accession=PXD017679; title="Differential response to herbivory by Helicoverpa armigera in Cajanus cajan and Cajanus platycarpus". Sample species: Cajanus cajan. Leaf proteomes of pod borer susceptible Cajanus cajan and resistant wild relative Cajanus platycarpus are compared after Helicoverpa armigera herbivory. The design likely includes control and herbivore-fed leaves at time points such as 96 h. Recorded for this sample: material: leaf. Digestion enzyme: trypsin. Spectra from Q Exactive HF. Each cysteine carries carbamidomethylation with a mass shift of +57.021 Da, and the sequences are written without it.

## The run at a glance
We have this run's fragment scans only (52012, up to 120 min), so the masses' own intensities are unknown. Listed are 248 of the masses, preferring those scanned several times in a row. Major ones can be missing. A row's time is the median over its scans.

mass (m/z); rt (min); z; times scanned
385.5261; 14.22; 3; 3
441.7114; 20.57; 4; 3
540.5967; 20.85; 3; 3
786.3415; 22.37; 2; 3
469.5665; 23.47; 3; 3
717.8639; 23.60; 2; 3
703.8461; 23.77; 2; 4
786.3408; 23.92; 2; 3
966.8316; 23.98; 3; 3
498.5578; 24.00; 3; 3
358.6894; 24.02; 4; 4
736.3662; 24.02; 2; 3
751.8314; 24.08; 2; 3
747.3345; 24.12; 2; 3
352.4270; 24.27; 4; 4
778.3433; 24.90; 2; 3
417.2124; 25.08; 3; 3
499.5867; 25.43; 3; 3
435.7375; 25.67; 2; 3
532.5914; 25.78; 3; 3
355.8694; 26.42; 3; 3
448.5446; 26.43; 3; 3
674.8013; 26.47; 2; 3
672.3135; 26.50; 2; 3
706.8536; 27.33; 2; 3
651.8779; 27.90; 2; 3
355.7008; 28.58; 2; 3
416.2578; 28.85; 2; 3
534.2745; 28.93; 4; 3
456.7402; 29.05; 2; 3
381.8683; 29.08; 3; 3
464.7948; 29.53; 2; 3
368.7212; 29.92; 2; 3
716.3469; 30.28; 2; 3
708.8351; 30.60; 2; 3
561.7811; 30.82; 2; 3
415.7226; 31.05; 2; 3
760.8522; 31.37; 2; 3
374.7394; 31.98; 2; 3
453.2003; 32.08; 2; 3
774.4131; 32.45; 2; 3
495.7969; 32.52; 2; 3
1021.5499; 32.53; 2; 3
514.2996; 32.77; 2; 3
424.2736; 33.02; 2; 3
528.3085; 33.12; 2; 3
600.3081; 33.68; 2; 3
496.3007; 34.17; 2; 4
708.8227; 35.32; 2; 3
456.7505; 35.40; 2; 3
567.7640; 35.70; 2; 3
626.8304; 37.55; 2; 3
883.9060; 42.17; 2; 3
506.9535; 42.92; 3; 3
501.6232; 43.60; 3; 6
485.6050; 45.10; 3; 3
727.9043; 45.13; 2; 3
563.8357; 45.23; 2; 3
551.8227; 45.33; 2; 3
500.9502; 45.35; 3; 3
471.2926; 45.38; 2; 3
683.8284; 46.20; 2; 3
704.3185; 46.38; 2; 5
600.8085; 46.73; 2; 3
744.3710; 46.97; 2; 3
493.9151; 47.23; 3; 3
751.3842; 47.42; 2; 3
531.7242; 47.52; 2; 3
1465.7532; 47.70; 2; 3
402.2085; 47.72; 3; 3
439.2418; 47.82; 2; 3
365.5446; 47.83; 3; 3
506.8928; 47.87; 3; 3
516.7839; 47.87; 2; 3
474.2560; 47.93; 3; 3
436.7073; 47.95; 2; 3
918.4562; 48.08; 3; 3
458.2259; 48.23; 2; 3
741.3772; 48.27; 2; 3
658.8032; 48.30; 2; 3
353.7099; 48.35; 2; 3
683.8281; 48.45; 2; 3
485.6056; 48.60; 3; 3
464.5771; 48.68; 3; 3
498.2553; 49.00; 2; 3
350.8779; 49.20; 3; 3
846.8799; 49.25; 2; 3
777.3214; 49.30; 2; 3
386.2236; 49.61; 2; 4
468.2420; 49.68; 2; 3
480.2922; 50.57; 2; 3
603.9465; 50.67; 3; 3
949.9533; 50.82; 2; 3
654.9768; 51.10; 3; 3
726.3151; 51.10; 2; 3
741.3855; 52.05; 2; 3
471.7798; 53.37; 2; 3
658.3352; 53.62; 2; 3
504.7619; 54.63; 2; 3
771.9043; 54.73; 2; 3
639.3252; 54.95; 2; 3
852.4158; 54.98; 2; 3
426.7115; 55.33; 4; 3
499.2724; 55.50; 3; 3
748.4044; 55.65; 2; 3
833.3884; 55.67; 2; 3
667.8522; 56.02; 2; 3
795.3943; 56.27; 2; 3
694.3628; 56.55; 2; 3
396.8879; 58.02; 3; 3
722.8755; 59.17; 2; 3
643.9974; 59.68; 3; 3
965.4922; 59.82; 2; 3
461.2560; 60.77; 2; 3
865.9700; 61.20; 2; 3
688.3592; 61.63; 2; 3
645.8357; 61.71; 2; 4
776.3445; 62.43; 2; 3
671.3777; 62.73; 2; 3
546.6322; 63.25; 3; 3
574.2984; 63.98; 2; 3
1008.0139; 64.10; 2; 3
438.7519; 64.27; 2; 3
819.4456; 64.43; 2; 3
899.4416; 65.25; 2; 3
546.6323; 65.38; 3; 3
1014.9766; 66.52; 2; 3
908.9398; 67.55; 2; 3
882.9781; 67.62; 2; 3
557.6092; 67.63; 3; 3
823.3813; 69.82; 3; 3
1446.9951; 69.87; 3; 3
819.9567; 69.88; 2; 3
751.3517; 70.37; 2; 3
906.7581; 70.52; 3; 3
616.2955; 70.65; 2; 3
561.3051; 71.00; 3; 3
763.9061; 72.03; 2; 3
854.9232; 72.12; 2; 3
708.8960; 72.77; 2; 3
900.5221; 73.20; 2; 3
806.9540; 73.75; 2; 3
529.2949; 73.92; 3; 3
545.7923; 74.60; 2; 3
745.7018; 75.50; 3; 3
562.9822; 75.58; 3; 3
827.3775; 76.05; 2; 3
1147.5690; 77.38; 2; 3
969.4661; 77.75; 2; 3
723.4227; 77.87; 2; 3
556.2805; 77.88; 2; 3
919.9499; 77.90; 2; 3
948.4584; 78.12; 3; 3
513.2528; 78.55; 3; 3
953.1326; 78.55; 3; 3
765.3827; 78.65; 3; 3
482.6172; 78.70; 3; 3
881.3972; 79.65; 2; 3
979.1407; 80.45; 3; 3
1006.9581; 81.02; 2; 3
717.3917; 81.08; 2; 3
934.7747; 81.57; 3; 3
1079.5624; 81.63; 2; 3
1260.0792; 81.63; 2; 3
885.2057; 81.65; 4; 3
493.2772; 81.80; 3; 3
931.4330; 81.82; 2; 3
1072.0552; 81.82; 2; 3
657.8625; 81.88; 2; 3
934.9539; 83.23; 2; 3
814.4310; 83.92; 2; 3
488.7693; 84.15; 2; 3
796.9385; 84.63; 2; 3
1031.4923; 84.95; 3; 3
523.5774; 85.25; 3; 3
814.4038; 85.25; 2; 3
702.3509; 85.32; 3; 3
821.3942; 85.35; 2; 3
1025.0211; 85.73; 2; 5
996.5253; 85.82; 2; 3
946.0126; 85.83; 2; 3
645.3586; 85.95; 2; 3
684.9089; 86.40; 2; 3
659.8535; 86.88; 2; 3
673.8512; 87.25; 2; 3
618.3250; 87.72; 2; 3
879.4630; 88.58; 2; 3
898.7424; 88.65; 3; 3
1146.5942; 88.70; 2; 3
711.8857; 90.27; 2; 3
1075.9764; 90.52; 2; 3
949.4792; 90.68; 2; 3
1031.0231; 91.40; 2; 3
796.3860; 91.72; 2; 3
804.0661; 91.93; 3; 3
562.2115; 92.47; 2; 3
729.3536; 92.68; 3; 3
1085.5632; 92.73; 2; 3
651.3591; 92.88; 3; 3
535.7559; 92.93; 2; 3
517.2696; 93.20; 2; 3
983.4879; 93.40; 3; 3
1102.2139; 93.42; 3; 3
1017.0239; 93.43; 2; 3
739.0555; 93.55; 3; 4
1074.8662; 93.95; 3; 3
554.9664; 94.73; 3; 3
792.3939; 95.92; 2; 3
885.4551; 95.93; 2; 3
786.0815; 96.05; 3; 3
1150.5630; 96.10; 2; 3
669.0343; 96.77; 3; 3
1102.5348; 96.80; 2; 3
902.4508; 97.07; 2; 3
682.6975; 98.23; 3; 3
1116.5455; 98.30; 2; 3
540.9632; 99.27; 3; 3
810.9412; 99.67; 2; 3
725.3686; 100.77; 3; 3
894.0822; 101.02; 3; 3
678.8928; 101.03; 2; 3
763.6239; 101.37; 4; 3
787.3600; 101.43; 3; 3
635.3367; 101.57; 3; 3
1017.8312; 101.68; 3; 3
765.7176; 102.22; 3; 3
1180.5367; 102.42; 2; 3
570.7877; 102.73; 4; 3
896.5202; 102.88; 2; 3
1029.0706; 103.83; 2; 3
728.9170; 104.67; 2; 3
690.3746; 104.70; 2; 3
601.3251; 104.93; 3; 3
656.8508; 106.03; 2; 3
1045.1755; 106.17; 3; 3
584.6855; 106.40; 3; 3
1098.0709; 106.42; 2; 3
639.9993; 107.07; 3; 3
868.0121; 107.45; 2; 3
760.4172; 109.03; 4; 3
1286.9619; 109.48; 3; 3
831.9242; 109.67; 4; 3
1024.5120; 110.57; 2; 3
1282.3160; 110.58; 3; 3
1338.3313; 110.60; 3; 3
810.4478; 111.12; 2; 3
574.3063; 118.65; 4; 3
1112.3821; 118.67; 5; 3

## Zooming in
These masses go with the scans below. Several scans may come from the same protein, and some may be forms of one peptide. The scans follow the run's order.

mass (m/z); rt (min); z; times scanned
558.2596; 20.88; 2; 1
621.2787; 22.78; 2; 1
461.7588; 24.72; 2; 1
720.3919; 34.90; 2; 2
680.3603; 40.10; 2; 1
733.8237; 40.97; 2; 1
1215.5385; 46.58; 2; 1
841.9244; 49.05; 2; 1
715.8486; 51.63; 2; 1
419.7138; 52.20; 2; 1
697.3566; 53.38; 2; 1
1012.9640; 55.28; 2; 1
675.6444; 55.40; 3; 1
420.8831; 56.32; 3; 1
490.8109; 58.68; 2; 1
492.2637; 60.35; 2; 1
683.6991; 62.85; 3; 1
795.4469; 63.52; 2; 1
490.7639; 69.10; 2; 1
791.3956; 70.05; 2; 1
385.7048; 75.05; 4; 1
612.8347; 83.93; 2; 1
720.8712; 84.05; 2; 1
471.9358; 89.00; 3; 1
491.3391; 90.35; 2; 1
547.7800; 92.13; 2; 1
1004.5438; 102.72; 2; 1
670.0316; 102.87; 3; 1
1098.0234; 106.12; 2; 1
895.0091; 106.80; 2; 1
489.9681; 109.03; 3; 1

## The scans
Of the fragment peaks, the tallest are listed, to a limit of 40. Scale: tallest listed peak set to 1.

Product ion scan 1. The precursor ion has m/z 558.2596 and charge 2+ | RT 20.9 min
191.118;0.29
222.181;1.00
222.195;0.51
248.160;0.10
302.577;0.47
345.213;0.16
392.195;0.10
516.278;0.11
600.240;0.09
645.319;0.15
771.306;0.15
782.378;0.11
Fragment assignments:
248.160	y2+ +TK
345.213	y3+ +P
516.278	y5+ +GN
645.319	y6+ +E
782.378	y7+ +H
600.240	b5+
771.306	b7+ +GN
191.118	a2+
Peptide call: AFDHEGNPTK
Assignment confidence: 99%
Protein: glycine--tRNA ligase (KK1_014330, A0A151SVV5)

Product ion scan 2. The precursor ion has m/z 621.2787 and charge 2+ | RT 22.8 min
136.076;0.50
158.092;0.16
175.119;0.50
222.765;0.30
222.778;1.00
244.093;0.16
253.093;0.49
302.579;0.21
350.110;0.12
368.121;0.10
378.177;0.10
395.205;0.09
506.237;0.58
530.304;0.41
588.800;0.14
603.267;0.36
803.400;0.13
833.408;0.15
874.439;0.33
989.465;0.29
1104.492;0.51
Fragment assignments:
175.119	y1+ +R
530.304	y6+
803.400	y9+ +ASD
874.439	y10+ +A
989.465	y11+ +D
1104.492	y12+ +D
253.093	b2+ +HD
368.121	b3+ +D
158.092	y1-NH3+
350.110	b3-H2O+
Peptide call: HDDAASDAAAAAR
Assignment confidence: 99%
Protein: Acyl-CoA-binding domain-containing protein 2 (KK1_031881, A0A151RVG0)

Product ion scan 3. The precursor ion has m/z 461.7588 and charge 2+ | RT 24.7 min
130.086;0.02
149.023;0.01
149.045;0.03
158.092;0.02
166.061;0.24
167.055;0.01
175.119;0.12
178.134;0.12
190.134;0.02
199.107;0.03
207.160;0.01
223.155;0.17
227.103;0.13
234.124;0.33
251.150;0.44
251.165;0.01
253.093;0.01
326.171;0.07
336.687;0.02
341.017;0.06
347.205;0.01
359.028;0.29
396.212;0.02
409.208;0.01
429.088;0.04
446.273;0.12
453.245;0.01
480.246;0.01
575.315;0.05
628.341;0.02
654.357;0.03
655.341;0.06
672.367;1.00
Fragment assignments:
175.119	y1+ +R
347.205	y3+ +TA
446.273	y4+ +V
575.315	y5+ +E
672.367	y6+ +P
336.687	y6++
251.150	b2+ +LH
158.092	y1-NH3+
654.357	y6-H2O+
655.341	y6-NH3+
396.212	y7-H2O++
223.155	a2+
453.245	precursor-NH3++
199.107	PE-CO internal
227.103	PE internal
326.171	PEV internal
Peptide call: LHPEVTAR
Assignment confidence: 99%
Protein: Large ribosomal subunit protein bL9c (KK1_022241, A0A151TNI6)

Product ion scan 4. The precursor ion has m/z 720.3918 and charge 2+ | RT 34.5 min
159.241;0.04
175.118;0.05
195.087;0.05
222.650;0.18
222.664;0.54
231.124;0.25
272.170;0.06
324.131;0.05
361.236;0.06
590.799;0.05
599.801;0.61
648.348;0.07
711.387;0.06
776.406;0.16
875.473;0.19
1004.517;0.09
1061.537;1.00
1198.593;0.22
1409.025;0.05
Fragment assignments:
175.118	y1+ +R
272.170	y2+ +P
648.348	y6+
776.406	y7+ +Q
875.473	y8+ +V
1004.517	y9+ +E
1061.537	y10+ +G
1198.593	y11+ +H
599.801	y11++
590.799	y11-H2O++
361.236	b3-H2O+
711.387	precursor-H2O++
195.087	HG internal
324.131	HGE internal
Peptide call: LKHGEVQAFGTPR
Assignment confidence: 99%
Protein: glycine--tRNA ligase (KK1_014330, A0A151SVV5)

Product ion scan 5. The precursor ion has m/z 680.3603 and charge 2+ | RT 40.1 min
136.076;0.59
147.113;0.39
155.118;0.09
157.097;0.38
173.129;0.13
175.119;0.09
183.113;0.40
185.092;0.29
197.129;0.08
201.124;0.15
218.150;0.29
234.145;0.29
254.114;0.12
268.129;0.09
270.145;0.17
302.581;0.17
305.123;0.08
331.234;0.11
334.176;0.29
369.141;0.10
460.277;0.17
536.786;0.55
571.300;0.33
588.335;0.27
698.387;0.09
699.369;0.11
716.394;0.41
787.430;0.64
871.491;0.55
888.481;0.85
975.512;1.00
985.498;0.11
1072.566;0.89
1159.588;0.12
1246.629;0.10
Fragment assignments:
147.113	y1+ +K
218.150	y2+ +A
331.234	y3+ +L
460.277	y4+ +E
588.335	y5+ +Q
716.394	y6+ +Q
787.430	y7+ +A
888.481	y8+ +T
975.512	y9+ +S
1072.566	y10+ +P
536.786	y10++
1159.588	y11+ +S
1246.629	y12+ +S
201.124	b2+ +LS
698.387	y6-H2O+
699.369	y6-NH3+
183.113	b2-H2O+
270.145	b3-H2O+
173.129	a2+
157.097	SP-CO internal
185.092	SP internal
Peptide call: LSSPSTAQQELAK
Assignment confidence: 99%
Protein: Protein SRG1 (KK1_019544, A0A151TCZ9)

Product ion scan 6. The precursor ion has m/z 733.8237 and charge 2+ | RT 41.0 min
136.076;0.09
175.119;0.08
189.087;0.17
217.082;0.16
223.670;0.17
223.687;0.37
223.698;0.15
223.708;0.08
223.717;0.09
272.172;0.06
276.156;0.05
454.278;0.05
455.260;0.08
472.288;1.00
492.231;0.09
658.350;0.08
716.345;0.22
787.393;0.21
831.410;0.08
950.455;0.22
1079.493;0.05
Fragment assignments:
175.119	y1+ +R
472.288	y4+ +PSL
658.350	y6+ +AD
787.393	y7+ +E
950.455	y8+ +Y
1079.493	y9+ +E
217.082	b2+ +SE
454.278	y4-H2O+
455.260	y4-NH3+
189.087	a2+
136.076	Imm-Y
Peptide call: SEGNEYEADPSLR
Assignment confidence: 99%
Protein: non-specific serine/threonine protein kinase (KK1_039971, A0A151R897)

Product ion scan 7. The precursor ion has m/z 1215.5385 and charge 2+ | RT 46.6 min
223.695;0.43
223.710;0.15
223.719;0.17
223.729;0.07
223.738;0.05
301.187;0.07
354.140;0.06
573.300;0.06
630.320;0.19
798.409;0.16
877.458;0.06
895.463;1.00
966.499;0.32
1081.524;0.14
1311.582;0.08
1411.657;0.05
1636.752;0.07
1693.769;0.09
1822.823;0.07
Fragment assignments:
301.187	y3+ +GPK
573.300	y7+
630.320	y8+ +G
798.409	y10+ +PA
895.463	y11+ +P
966.499	y12+ +A
1081.524	y13+ +D
1311.582	y15+ +DD
1636.752	y18+ +PEV
1693.769	y19+ +G
877.458	y11-H2O+
Peptide call: MYQGGAGAGPEVDDDAPPAGGSGAGPK selected as M+1
Assignment confidence: 90%
Protein: Heat shock cognate 70 kDa protein (KK1_027461, A0A151S7R0)

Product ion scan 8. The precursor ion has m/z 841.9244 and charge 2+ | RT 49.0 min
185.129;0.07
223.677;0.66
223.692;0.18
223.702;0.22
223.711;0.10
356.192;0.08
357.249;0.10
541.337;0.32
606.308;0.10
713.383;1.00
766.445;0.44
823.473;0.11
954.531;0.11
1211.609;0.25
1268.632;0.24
Fragment assignments:
357.249	y3+ +PLK
541.337	y5+ +PS
766.445	y7+ +PQ
954.531	y9+ +ST
1211.609	y11+ +PC
606.308	y11++
1268.632	y12+ +G
185.129	b2+ +IA
Peptide call: IATEGPCSTPQPSPLK
Assignment confidence: 90%
Protein: Acyl-CoA-binding domain-containing protein 2 (KK1_031881, A0A151RVG0)

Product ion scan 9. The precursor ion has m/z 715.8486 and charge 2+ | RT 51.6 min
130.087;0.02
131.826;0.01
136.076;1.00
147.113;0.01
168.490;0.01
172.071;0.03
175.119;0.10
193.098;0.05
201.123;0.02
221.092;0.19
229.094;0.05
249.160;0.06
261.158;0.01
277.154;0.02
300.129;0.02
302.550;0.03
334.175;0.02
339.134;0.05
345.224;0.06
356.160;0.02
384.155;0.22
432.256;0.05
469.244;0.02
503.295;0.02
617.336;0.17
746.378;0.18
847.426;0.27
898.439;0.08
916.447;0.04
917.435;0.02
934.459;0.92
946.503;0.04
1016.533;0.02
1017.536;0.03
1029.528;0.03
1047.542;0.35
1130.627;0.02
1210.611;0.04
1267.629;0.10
Fragment assignments:
175.119	y1+ +R
345.224	y3+ +AV
432.256	y4+ +S
503.295	y5+ +A
617.336	y6+ +N
746.378	y7+ +E
847.426	y8+ +T
934.459	y9+ +S
1047.542	y10+ +L
1210.611	y11+ +Y
1267.629	y12+ +G
221.092	b2+ +YG
384.155	b3+ +Y
916.447	y9-H2O+
917.435	y9-NH3+
1029.528	y10-H2O+
193.098	a2+
356.160	a3+
201.123	LS internal
249.160	YL-CO internal
277.154	YL internal
334.175	GYL internal
136.076	Imm-Y
Peptide call: YGYLSTENASAVR
Assignment confidence: 99%
Protein: acyl-CoA oxidase (KK1_014195, A0A151SVE3)

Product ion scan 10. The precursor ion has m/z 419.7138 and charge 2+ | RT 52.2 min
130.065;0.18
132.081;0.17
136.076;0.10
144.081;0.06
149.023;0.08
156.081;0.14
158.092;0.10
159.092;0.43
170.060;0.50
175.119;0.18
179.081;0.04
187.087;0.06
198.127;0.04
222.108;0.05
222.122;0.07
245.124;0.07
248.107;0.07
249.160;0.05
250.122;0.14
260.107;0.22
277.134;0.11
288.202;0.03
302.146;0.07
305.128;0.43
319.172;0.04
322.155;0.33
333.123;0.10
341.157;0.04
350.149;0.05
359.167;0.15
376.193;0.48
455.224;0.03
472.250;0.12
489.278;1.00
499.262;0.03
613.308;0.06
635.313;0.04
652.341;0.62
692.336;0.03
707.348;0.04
Fragment assignments:
175.119	y1+ +R
319.172	y3+ +GS
376.193	y4+ +G
489.278	y5+ +L
652.341	y6+ +Y
350.149	b2+ +WY
158.092	y1-NH3+
245.124	y2-NH3+
302.146	y3-NH3+
359.167	y4-NH3+
472.250	y5-NH3+
635.313	y6-NH3+
322.155	a2+
136.076	Imm-Y
159.092	Imm-W
Peptide call: WYLGGSR
Assignment confidence: 99%
Protein: Chalcone-flavonone isomerase family protein (KK1_024325, A0A151SGB9)

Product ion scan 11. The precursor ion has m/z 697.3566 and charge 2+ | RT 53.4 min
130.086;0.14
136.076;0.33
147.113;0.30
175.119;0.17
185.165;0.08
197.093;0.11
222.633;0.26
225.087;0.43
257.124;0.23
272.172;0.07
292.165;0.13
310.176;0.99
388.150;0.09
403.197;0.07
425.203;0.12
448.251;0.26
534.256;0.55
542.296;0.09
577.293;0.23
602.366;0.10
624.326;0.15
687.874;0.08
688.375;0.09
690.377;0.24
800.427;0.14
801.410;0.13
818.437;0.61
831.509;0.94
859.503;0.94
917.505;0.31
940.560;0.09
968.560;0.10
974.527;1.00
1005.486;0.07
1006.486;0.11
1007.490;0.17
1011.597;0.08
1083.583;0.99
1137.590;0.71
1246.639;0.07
Fragment assignments:
175.119	y1+ +R
448.251	y4+ +SSV
577.293	y5+ +E
690.377	y6+ +I
818.437	y7+ +Q
917.505	y8+ +V
974.527	y9+ +G
1137.590	y10+ +Y
257.124	b3+ +GAQ
800.427	y7-H2O+
801.410	y7-NH3+
624.326	y11-H2O++
136.076	Imm-Y
Peptide call: GAQYGVQIESSVR
Assignment confidence: 99%
Protein: Chalcone-flavonone isomerase family protein (KK1_024325, A0A151SGB9)

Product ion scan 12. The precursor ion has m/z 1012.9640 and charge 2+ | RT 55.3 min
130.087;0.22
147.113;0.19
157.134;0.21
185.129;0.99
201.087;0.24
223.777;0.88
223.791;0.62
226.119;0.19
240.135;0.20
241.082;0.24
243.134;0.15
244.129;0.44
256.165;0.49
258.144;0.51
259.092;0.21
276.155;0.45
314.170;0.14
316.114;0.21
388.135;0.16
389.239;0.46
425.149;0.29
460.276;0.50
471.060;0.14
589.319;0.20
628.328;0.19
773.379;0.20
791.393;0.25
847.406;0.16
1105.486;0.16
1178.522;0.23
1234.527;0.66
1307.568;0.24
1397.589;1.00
Fragment assignments: nothing assigned
Peptide call: not identified

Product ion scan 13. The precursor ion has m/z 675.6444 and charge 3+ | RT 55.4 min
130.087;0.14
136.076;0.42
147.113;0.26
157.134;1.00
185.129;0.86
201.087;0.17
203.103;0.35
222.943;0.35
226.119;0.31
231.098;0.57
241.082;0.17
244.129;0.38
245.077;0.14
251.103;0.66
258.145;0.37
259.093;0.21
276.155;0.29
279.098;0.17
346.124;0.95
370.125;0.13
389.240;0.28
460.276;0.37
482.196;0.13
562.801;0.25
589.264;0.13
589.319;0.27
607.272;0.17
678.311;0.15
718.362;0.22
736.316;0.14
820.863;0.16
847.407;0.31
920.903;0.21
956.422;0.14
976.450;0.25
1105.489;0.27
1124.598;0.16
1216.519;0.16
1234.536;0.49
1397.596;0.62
Fragment assignments: nothing assigned
Peptide call: unknown

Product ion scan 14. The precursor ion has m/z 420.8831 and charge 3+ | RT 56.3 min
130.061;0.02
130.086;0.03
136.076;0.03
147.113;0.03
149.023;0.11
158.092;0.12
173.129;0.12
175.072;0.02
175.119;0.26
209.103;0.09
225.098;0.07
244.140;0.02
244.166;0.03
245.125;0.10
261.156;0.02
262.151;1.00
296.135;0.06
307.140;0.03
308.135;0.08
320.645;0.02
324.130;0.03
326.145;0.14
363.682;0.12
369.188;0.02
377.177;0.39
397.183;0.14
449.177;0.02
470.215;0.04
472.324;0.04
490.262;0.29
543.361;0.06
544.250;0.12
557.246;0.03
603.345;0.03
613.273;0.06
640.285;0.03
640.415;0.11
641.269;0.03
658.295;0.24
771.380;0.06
Fragment assignments:
175.119	y1+ +R
262.151	y2+ +S
377.177	y3+ +D
490.262	y4+ +L
603.345	y5+ +I
326.145	b3+ +TSH
397.183	b4+ +A
544.250	b5+ +F
658.295	b6+ +N
771.380	b7+ +I
158.092	y1-NH3+
244.140	y2-H2O+
245.125	y2-NH3+
308.135	b3-H2O+
640.285	b6-H2O+
641.269	b6-NH3+
320.645	b6-H2O++
369.188	a4+
209.103	HA internal
225.098	SH internal
296.135	SHA internal
470.215	HAFN internal
Peptide call: TSHAFNILDSR
Assignment confidence: 99%
Protein: glycine--tRNA ligase (KK1_014330, A0A151SVV5)

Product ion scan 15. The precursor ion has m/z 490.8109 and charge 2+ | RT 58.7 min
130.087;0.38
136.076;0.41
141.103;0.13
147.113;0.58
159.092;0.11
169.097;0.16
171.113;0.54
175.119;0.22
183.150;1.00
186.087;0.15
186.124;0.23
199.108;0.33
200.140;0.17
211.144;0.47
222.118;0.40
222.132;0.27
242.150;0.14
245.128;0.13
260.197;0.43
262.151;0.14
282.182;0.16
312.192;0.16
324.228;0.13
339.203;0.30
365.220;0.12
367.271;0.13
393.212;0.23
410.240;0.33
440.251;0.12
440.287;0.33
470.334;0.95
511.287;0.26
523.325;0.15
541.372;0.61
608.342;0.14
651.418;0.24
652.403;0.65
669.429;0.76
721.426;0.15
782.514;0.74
Fragment assignments:
147.113	y1+ +K
260.197	y2+ +I
470.334	y4+ +PI
541.372	y5+ +A
669.429	y6+ +Q
782.514	y7+ +I
440.287	y8++ +P
199.108	b2+ +TP
312.192	b3+ +I
440.251	b4+ +Q
511.287	b5+ +A
608.342	b6+ +P
721.426	b7+ +I
130.087	y1-NH3+
652.403	y6-NH3+
171.113	a2+
141.103	AP-CO internal
169.097	AP internal
183.150	PI-CO internal
211.144	PI internal
242.150	IQ internal
282.182	API internal
324.228	PII internal
339.203	PIQ internal
410.240	PIQA internal
Peptide call: TPIQAPIIK
Assignment confidence: 99%
Protein: non-specific serine/threonine protein kinase (KK1_039971, A0A151R897)

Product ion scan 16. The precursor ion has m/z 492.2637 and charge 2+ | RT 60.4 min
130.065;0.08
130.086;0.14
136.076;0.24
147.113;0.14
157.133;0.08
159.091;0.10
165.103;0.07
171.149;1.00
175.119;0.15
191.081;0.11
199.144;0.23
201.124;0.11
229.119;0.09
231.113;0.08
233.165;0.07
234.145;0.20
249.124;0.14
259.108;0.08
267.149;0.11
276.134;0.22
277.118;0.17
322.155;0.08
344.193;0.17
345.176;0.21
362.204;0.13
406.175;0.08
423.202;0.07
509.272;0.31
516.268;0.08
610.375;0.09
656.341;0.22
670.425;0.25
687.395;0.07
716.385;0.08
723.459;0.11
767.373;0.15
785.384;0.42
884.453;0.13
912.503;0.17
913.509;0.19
Fragment assignments:
147.113	y1+ +K
234.145	y2+ +S
362.204	y3+ +Q
509.272	y4+ +F
656.341	y5+ +F
785.384	y6+ +E
884.453	y7+ +V
199.144	b2+ +VV
130.086	y1-NH3+
344.193	y3-H2O+
345.176	y3-NH3+
767.373	y6-H2O+
171.149	a2+
201.124	VE-CO internal
229.119	VE internal
249.124	EF-CO internal
259.108	EF-H2O internal
276.134	FQ internal
277.118	EF internal
423.202	FFQ internal
Peptide call: VVEFFQSK
Assignment confidence: 99%
Protein: Chalcone-flavonone isomerase family protein (KK1_024325, A0A151SGB9)

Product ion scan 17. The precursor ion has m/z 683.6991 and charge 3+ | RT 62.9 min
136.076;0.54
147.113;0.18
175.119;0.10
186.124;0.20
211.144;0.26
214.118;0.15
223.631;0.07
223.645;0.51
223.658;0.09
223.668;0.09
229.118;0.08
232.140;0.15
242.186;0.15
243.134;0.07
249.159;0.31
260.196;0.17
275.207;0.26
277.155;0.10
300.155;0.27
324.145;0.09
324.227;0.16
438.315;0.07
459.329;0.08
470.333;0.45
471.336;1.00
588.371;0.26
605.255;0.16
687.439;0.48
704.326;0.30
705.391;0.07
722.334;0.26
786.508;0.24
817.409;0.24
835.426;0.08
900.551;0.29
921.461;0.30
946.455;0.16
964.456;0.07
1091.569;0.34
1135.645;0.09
Fragment assignments:
147.113	y1+ +K
275.207	y2+ +K
459.329	y4+ +AI
588.371	y5+ +E
687.439	y6+ +V
786.508	y7+ +V
900.551	y8+ +N
722.334	b6+
835.426	b7+ +I
964.456	b8+ +E
605.255	b5-H2O+
704.326	b6-H2O+
817.409	b7-H2O+
946.455	b8-H2O+
186.124	NV-CO internal
214.118	NV internal
229.118	VE internal
242.186	IK internal
243.134	IE internal
300.155	VEA internal
136.076	Imm-Y
Peptide call: EDSKYVIENANVVEAIKK
Assignment confidence: 99%
Protein: Chalcone-flavonone isomerase family protein (KK1_024325, A0A151SGB9)

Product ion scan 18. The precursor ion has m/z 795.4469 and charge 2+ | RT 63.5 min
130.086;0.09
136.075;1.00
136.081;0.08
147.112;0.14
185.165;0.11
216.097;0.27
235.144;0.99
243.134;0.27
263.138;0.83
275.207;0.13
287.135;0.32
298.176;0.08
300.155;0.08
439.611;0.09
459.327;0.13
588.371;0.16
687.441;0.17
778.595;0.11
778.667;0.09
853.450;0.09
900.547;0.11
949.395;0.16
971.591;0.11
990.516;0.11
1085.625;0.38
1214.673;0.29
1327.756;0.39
Relative to scan 17, this peptide measures about 459.20 Da lighter. Recurring here: scan 17's y1+, y2+, y4+, y5+, y6+ and y8+. Shifted by that mass: scan 17's b6+ to 263.138 (b2+ here).
Fragment assignments:
147.112	y1+ +K
275.207	y2+ +K
459.327	y4+ +AI
588.371	y5+ +E
687.441	y6+ +V
900.547	y8+ +NV
971.591	y9+ +A
1085.625	y10+ +N
1214.673	y11+ +E
1327.756	y12+ +I
263.138	b2+ +YV
130.086	y1-NH3+
235.144	a2+
243.134	IE internal
300.155	VEA internal
136.075	Imm-Y
Peptide call: YVIENANVVEAIKK
Assignment confidence: 99%
Protein: Chalcone-flavonone isomerase family protein (KK1_024325, A0A151SGB9)

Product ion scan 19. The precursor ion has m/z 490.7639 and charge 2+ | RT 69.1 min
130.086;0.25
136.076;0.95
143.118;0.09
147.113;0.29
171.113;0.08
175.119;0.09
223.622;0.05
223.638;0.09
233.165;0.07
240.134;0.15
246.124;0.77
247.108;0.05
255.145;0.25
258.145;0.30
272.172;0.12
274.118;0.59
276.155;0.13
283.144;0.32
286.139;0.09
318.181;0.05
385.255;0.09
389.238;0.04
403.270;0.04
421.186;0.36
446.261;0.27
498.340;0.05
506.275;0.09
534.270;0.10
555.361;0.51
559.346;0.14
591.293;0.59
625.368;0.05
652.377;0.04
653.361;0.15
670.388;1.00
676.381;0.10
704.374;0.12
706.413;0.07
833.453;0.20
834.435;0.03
Fragment assignments: nothing assigned
Peptide call: no confident match

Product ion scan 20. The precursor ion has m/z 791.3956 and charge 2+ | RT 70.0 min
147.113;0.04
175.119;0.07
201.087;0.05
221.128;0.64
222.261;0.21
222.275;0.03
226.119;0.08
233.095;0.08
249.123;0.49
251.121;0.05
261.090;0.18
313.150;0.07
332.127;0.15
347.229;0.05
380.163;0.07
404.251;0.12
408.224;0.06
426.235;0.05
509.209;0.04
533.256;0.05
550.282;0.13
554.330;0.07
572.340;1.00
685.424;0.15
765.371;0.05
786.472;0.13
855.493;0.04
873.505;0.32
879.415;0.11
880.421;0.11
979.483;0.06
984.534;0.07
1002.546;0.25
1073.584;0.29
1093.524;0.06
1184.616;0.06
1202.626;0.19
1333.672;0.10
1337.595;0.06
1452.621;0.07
Fragment assignments:
147.113	y1+ +K
347.229	y3+ +SL
404.251	y4+ +G
572.340	y6+ +PA
685.424	y7+ +L
786.472	y8+ +T
873.505	y9+ +S
1002.546	y10+ +E
1073.584	y11+ +A
1202.626	y12+ +E
1333.672	y13+ +M
249.123	b2+ +TF
380.163	b3+ +M
509.209	b4+ +E
554.330	y6-H2O+
855.493	y9-H2O+
984.534	y10-H2O+
1184.616	y12-H2O+
221.128	a2+
201.087	EA internal
226.119	PAG internal
233.095	ME-CO internal
261.090	ME internal
313.150	PAGS internal
332.127	MEA internal
426.235	PAGSL internal
Peptide call: TFMEAESTLPAGSLK
Assignment confidence: 99%
Protein: acyl-CoA oxidase (KK1_014195, A0A151SVE3)

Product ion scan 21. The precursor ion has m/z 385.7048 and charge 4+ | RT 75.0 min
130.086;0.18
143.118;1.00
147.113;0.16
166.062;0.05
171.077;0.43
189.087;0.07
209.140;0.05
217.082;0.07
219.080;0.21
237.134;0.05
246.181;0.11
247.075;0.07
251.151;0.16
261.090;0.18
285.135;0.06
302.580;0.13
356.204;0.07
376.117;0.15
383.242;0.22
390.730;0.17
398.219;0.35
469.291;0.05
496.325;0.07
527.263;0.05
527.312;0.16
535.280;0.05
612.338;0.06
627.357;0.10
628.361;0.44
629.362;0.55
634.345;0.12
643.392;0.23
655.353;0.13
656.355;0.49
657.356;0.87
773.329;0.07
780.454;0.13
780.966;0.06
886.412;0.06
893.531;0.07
Fragment assignments:
147.113	y1+ +K
246.181	y2+ +V
383.242	y3+ +H
496.325	y4+ +I
643.392	y5+ +F
780.454	y6+ +H
390.730	y6++
893.531	y7+ +I
130.086	y1-NH3+
143.118	a2+
376.117	DME internal
398.219	IHF internal
527.263	EIHF internal
535.280	HFIH internal
Peptide call: GITDMEIHFIHVK
Assignment confidence: 99%
Protein: Chalcone-flavonone isomerase family protein (KK1_024325, A0A151SGB9)

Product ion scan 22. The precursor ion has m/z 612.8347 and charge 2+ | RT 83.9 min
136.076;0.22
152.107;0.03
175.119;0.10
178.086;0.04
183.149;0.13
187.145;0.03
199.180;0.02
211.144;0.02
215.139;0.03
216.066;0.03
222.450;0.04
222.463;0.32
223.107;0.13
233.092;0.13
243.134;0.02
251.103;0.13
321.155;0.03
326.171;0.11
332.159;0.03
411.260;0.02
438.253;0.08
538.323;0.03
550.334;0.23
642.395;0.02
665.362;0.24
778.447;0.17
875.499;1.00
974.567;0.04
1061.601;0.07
Fragment assignments:
175.119	y1+ +R
550.334	y4+ +LVY
665.362	y5+ +D
778.447	y6+ +L
875.499	y7+ +P
438.253	y7++
974.567	y8+ +V
1061.601	y9+ +S
251.103	b2+ +YS
321.155	y2-NH3+
233.092	b2-H2O+
332.159	b3-H2O+
223.107	a2+
183.149	PL-CO internal
211.144	PL internal
326.171	PLD internal
538.323	PLDLV internal
136.076	Imm-Y
Peptide call: YSVPLDLVYR
Assignment confidence: 99%
Protein: glycine--tRNA ligase (KK1_014330, A0A151SVV5)

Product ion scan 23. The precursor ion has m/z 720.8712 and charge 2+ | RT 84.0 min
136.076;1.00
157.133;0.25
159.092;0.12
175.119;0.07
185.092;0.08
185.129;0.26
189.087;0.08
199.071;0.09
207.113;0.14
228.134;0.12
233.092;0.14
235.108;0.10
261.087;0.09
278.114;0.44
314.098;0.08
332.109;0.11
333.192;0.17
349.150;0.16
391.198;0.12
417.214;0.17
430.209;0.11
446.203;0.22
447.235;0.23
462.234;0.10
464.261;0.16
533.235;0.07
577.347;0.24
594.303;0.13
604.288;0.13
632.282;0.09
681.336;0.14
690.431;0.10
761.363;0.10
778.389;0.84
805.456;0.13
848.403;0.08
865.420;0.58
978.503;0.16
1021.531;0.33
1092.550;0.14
Fragment assignments: nothing assigned
Peptide call: unidentified

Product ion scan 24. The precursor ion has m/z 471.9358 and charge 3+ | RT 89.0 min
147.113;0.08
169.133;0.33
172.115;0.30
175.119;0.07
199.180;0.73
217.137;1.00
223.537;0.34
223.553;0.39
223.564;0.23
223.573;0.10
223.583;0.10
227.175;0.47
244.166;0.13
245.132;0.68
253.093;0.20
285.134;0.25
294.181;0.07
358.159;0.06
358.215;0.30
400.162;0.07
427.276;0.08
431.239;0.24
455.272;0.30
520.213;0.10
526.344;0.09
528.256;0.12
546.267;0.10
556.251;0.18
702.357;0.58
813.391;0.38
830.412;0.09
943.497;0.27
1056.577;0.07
Fragment assignments:
147.113	y1+ +K
294.181	y2+ +F
431.239	y3+ +H
546.267	y4+ +D
702.357	y6+ +GV
830.412	y7+ +Q
943.497	y8+ +L
1056.577	y9+ +L
227.175	b2+ +IL
358.215	b3+ +M
528.256	y4-H2O+
813.391	y7-NH3+
199.180	a2+
217.137	LM-CO internal
245.132	LM internal
253.093	DH internal
285.134	HF internal
400.162	DHF internal
Peptide call: ILMLLQGVDHFK
Assignment confidence: 99%
Protein: glycine--tRNA ligase (KK1_014330, A0A151SVV5)

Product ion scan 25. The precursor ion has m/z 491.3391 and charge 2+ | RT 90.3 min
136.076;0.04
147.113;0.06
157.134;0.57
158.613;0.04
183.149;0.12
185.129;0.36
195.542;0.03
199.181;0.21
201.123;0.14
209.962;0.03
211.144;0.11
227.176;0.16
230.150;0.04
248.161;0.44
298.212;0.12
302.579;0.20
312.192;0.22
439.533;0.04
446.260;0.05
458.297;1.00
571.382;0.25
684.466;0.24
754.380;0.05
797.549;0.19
Fragment assignments:
147.113	y1+ +K
248.161	y2+ +T
458.297	y4+ +PI
571.382	y5+ +I
684.466	y6+ +L
797.549	y7+ +L
185.129	b2+ +AL
298.212	b3+ +L
230.150	y2-H2O+
157.134	a2+
183.149	IP-CO internal
199.181	LL-CO internal
211.144	IP internal
227.176	LL internal
312.192	PIT internal
Peptide call: ALLLIPITK
Assignment confidence: 99%
Protein: Prostaglandin G/H synthase 2 (KK1_027678, A0A151S6V1)

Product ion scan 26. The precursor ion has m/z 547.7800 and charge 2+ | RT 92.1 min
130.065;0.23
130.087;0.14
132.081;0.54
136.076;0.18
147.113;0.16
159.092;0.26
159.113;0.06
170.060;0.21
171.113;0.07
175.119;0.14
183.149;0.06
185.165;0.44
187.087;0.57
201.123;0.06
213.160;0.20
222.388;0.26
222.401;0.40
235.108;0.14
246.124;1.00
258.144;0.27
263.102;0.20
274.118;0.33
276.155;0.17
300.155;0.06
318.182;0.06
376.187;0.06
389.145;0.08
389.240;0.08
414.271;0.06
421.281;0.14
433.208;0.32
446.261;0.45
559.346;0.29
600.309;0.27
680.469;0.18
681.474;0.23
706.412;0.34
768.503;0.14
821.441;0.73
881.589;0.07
Fragment assignments:
147.113	y1+ +K
276.155	y2+ +E
389.240	y3+ +L
446.261	y4+ +G
559.346	y5+ +L
706.412	y6+ +F
821.441	y7+ +D
274.118	b2+ +SW
389.145	b3+ +D
130.087	y1-NH3+
258.144	y2-H2O+
246.124	a2+
171.113	LG internal
235.108	DF-CO internal
263.102	DF internal
300.155	GLE internal
318.182	FLG internal
376.187	DFL internal
433.208	DFLG internal
159.092	Imm-W
Peptide call: SWDFLGLEK
Assignment confidence: 99%
Protein: Subtilisin-like protease (KK1_038691, A0A151RBS1)

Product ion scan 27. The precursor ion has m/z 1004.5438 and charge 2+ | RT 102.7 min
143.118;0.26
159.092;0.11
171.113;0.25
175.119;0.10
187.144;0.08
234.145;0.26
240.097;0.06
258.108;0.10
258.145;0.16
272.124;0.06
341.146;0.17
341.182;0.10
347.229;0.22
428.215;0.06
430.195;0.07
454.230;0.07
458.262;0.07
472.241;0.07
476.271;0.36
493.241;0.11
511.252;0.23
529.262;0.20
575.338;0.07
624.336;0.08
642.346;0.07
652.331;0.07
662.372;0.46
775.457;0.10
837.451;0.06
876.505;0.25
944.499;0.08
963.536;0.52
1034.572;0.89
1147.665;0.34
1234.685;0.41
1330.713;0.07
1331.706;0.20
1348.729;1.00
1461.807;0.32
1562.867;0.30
Fragment assignments:
234.145	y2+ +SK
347.229	y3+ +L
476.271	y4+ +E
575.338	y5+ +V
662.372	y6+ +S
775.457	y7+ +L
876.505	y8+ +T
963.536	y9+ +S
1034.572	y10+ +A
1147.665	y11+ +L
1234.685	y12+ +S
1348.729	y13+ +N
1461.807	y14+ +I
1562.867	y15+ +T
171.113	b2+ +AV
258.145	b3+ +S
458.262	y4-H2O+
1330.713	y13-H2O+
1331.706	y13-NH3+
428.215	b5-H2O+
529.262	b6-H2O+
642.346	b7-H2O+
143.118	a2+
Peptide call: AVSSTTINSLASTLSVELSK
Assignment confidence: 99%
Protein: Chalcone-flavonone isomerase family protein (KK1_024325, A0A151SGB9)

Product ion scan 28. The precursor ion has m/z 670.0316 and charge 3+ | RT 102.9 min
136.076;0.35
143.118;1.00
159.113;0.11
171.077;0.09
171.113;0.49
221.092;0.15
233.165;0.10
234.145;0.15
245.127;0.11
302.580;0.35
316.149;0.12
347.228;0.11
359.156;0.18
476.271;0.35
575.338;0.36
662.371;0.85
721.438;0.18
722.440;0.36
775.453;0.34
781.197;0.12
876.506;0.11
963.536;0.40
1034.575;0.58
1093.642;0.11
The same neutral mass as scan 27, in a different charge state and at about the same time. The peaks in common include scan 27's y3+, y4+, y5+, y6+, y7+, y8+, y9+ and y10+.
Fragment assignments:
234.145	y2+ +SK
347.228	y3+ +L
476.271	y4+ +E
575.338	y5+ +V
662.371	y6+ +S
775.453	y7+ +L
876.506	y8+ +T
963.536	y9+ +S
1034.575	y10+ +A
171.113	b2+ +AV
143.118	a2+
316.149	SVE internal
Peptide call: AVSSTTINSLASTLSVELSK
Assignment confidence: 99%
Protein: Chalcone-flavonone isomerase family protein (KK1_024325, A0A151SGB9)

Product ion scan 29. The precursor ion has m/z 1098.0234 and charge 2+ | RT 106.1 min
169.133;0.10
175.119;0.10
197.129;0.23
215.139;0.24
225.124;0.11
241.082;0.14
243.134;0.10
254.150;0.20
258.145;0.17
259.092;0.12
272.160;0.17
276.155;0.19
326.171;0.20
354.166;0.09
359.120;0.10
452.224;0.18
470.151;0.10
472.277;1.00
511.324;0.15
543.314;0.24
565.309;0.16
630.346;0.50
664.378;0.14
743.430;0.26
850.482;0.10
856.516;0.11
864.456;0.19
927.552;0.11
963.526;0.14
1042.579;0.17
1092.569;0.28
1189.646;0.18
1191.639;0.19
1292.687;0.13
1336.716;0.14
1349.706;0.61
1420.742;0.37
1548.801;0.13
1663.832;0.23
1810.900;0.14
Fragment assignments:
276.155	y2+ +EK
472.277	y4+ +PV
543.314	y5+ +A
630.346	y6+ +S
743.430	y7+ +I
856.516	y8+ +L
927.552	y9+ +A
1042.579	y10+ +D
1189.646	y11+ +F
1336.716	y12+ +F
243.134	b2+ +EL
258.145	y2-H2O+
225.124	b2-H2O+
354.166	b3-H2O+
215.139	a2+
169.133	PV-CO internal
197.129	PV internal
241.082	EE-H2O internal
259.092	EE internal
326.171	PVE internal
359.120	END internal
Peptide call: ELEENDEFFDALISAPVEK
Assignment confidence: 99%
Protein: Chalcone-flavonone isomerase family protein (KK1_024325, A0A151SGB9)
Probable co-eluting peptide: LASLFDQAGTVEVAEVIYNR [z=2] - y1+ 175.119, b3+ 272.160, y3+ 452.224, y4+ 565.309, y5+ 664.378, y7+ 864.456, y8+ 963.526, y9+ 1092.569, y10+ 1191.639, y11+ 1292.687, y12+ 1349.706, y13+ 1420.742, y14+ 1548.801, y15+ 1663.832, y16+ 1810.900

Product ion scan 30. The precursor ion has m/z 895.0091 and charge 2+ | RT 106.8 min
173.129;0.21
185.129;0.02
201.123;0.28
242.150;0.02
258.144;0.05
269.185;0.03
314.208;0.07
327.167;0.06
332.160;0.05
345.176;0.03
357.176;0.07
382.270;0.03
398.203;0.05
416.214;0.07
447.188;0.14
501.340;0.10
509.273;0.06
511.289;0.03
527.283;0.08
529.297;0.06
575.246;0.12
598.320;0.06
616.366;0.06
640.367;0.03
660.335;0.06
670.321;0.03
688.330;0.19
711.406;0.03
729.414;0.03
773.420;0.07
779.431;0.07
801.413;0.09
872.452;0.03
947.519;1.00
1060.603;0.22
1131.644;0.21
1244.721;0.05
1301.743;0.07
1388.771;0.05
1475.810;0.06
Fragment assignments:
501.340	y4+
616.366	y5+ +D
779.431	y6+ +Y
947.519	y8+ +PA
1060.603	y9+ +I
1131.644	y10+ +A
1244.721	y11+ +L
1301.743	y12+ +G
1388.771	y13+ +S
1475.810	y14+ +S
201.123	b2+ +SL
314.208	b3+ +L
729.414	b8+
527.283	b6-H2O+
640.367	b7-H2O+
711.406	b8-H2O+
173.129	a2+
185.129	LA internal
242.150	QL internal
258.144	SGL internal
332.160	PAY internal
345.176	LSSG internal
357.176	DQL internal
447.188	PAYD internal
575.246	PAYDQ internal
688.330	PAYDQL internal
Peptide call: SLLSSGLAIPAYDQLLK
Assignment confidence: 99%
Protein: glycine--tRNA ligase (KK1_014330, A0A151SVV5)

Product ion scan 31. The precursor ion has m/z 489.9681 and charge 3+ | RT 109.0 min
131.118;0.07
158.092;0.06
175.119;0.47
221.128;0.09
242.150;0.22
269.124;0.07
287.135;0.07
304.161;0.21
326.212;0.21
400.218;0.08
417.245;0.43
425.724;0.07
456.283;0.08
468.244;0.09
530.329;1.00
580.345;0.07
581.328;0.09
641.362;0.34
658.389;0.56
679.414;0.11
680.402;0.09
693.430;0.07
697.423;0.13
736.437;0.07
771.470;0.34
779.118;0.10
Fragment assignments:
175.119	y1+ +R
304.161	y2+ +E
417.245	y3+ +L
530.329	y4+ +L
658.389	y5+ +Q
771.470	y6+ +L
242.150	b2+ +QL
697.423	b6+
158.092	y1-NH3+
287.135	y2-NH3+
400.218	y3-NH3+
641.362	y5-NH3+
468.244	b4-NH3+
580.345	b5-H2O+
581.328	b5-NH3+
679.414	b6-H2O+
680.402	b6-NH3+
456.283	KDLV internal
Peptide call: QLKDLVLQLLER
Assignment confidence: 99%
Protein: glycine--tRNA ligase (KK1_014330, A0A151SVV5)

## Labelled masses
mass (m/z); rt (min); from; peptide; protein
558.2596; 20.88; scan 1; AFDHEGNPTK; glycine--tRNA ligase (A0A151SVV5)
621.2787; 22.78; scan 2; HDDAASDAAAAAR; Acyl-CoA-binding domain-containing protein 2 (A0A151RVG0)
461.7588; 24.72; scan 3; LHPEVTAR; Large ribosomal subunit protein bL9c (A0A151TNI6)
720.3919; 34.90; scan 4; LKHGEVQAFGTPR; glycine--tRNA ligase (A0A151SVV5)
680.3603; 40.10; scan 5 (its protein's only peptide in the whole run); LSSPSTAQQELAK; Protein SRG1 (A0A151TCZ9) (rests on one peptide)
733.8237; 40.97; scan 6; SEGNEYEADPSLR; non-specific serine/threonine protein kinase (A0A151R897)
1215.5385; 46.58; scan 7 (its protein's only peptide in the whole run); MYQGGAGAGPEVDDDAPPAGGSGAGPK selected as M+1; Heat shock cognate 70 kDa protein (A0A151S7R0) (rests on one peptide)
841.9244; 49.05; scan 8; IATEGPCSTPQPSPLK; Acyl-CoA-binding domain-containing protein 2 (A0A151RVG0)
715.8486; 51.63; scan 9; YGYLSTENASAVR; acyl-CoA oxidase (A0A151SVE3)
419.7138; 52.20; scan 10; WYLGGSR; Chalcone-flavonone isomerase family protein (A0A151SGB9)
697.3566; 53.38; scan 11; GAQYGVQIESSVR; Chalcone-flavonone isomerase family protein (A0A151SGB9)
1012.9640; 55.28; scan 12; unknown; -
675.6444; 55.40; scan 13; unknown; -
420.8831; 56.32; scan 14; TSHAFNILDSR; glycine--tRNA ligase (A0A151SVV5)
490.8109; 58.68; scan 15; TPIQAPIIK; non-specific serine/threonine protein kinase (A0A151R897)
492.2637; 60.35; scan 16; VVEFFQSK; Chalcone-flavonone isomerase family protein (A0A151SGB9)
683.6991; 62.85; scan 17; EDSKYVIENANVVEAIKK; Chalcone-flavonone isomerase family protein (A0A151SGB9)
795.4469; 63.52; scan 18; YVIENANVVEAIKK; Chalcone-flavonone isomerase family protein (A0A151SGB9)
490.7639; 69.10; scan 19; unknown; -
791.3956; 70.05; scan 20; TFMEAESTLPAGSLK; acyl-CoA oxidase (A0A151SVE3)
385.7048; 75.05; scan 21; GITDMEIHFIHVK; Chalcone-flavonone isomerase family protein (A0A151SGB9)
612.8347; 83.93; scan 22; YSVPLDLVYR; glycine--tRNA ligase (A0A151SVV5)
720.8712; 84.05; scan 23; unknown; -
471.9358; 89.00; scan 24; ILMLLQGVDHFK; glycine--tRNA ligase (A0A151SVV5)
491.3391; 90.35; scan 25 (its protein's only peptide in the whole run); ALLLIPITK; Prostaglandin G/H synthase 2 (A0A151S6V1) (rests on one peptide)
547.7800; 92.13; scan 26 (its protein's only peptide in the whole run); SWDFLGLEK; Subtilisin-like protease (A0A151RBS1) (rests on one peptide)
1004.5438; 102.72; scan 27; AVSSTTINSLASTLSVELSK; Chalcone-flavonone isomerase family protein (A0A151SGB9)
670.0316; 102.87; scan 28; AVSSTTINSLASTLSVELSK; Chalcone-flavonone isomerase family protein (A0A151SGB9)
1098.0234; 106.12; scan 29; ELEENDEFFDALISAPVEK; Chalcone-flavonone isomerase family protein (A0A151SGB9)
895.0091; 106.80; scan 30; SLLSSGLAIPAYDQLLK; glycine--tRNA ligase (A0A151SVV5)
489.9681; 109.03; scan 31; QLKDLVLQLLER; glycine--tRNA ligase (A0A151SVV5)

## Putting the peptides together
- Scans 1, 4, 14, 22, 24, 30 and 31: 7 peptides of glycine--tRNA ligase (KK1_014330, A0A151SVV5). These scans cover residues 236-247, 294-321, 408-419, 422-434, 462-471 and 480-489 of its 1044 residues.
- Scans 2 and 8: 2 peptides of Acyl-CoA-binding domain-containing protein 2 (KK1_031881, A0A151RVG0). These scans cover residues 56-68 and 138-153 of its 350 residues.
- Scans 6 and 15: 2 peptides of non-specific serine/threonine protein kinase (KK1_039971, A0A151R897). These scans cover residues 326-338 and 843-851 of its 921 residues.
- Scans 9 and 20: 2 peptides of acyl-CoA oxidase (KK1_014195, A0A151SVE3). These scans cover residues 78-92 and 116-128 of its 174 residues.
- Scans 10, 11, 16, 17, 18, 21, 27, 28 and 29: 8 peptides of Chalcone-flavonone isomerase family protein (KK1_024325, A0A151SGB9). These scans cover residues 26-38, 64-82, 94-106, 126-133 and 162-206 of its 206 residues.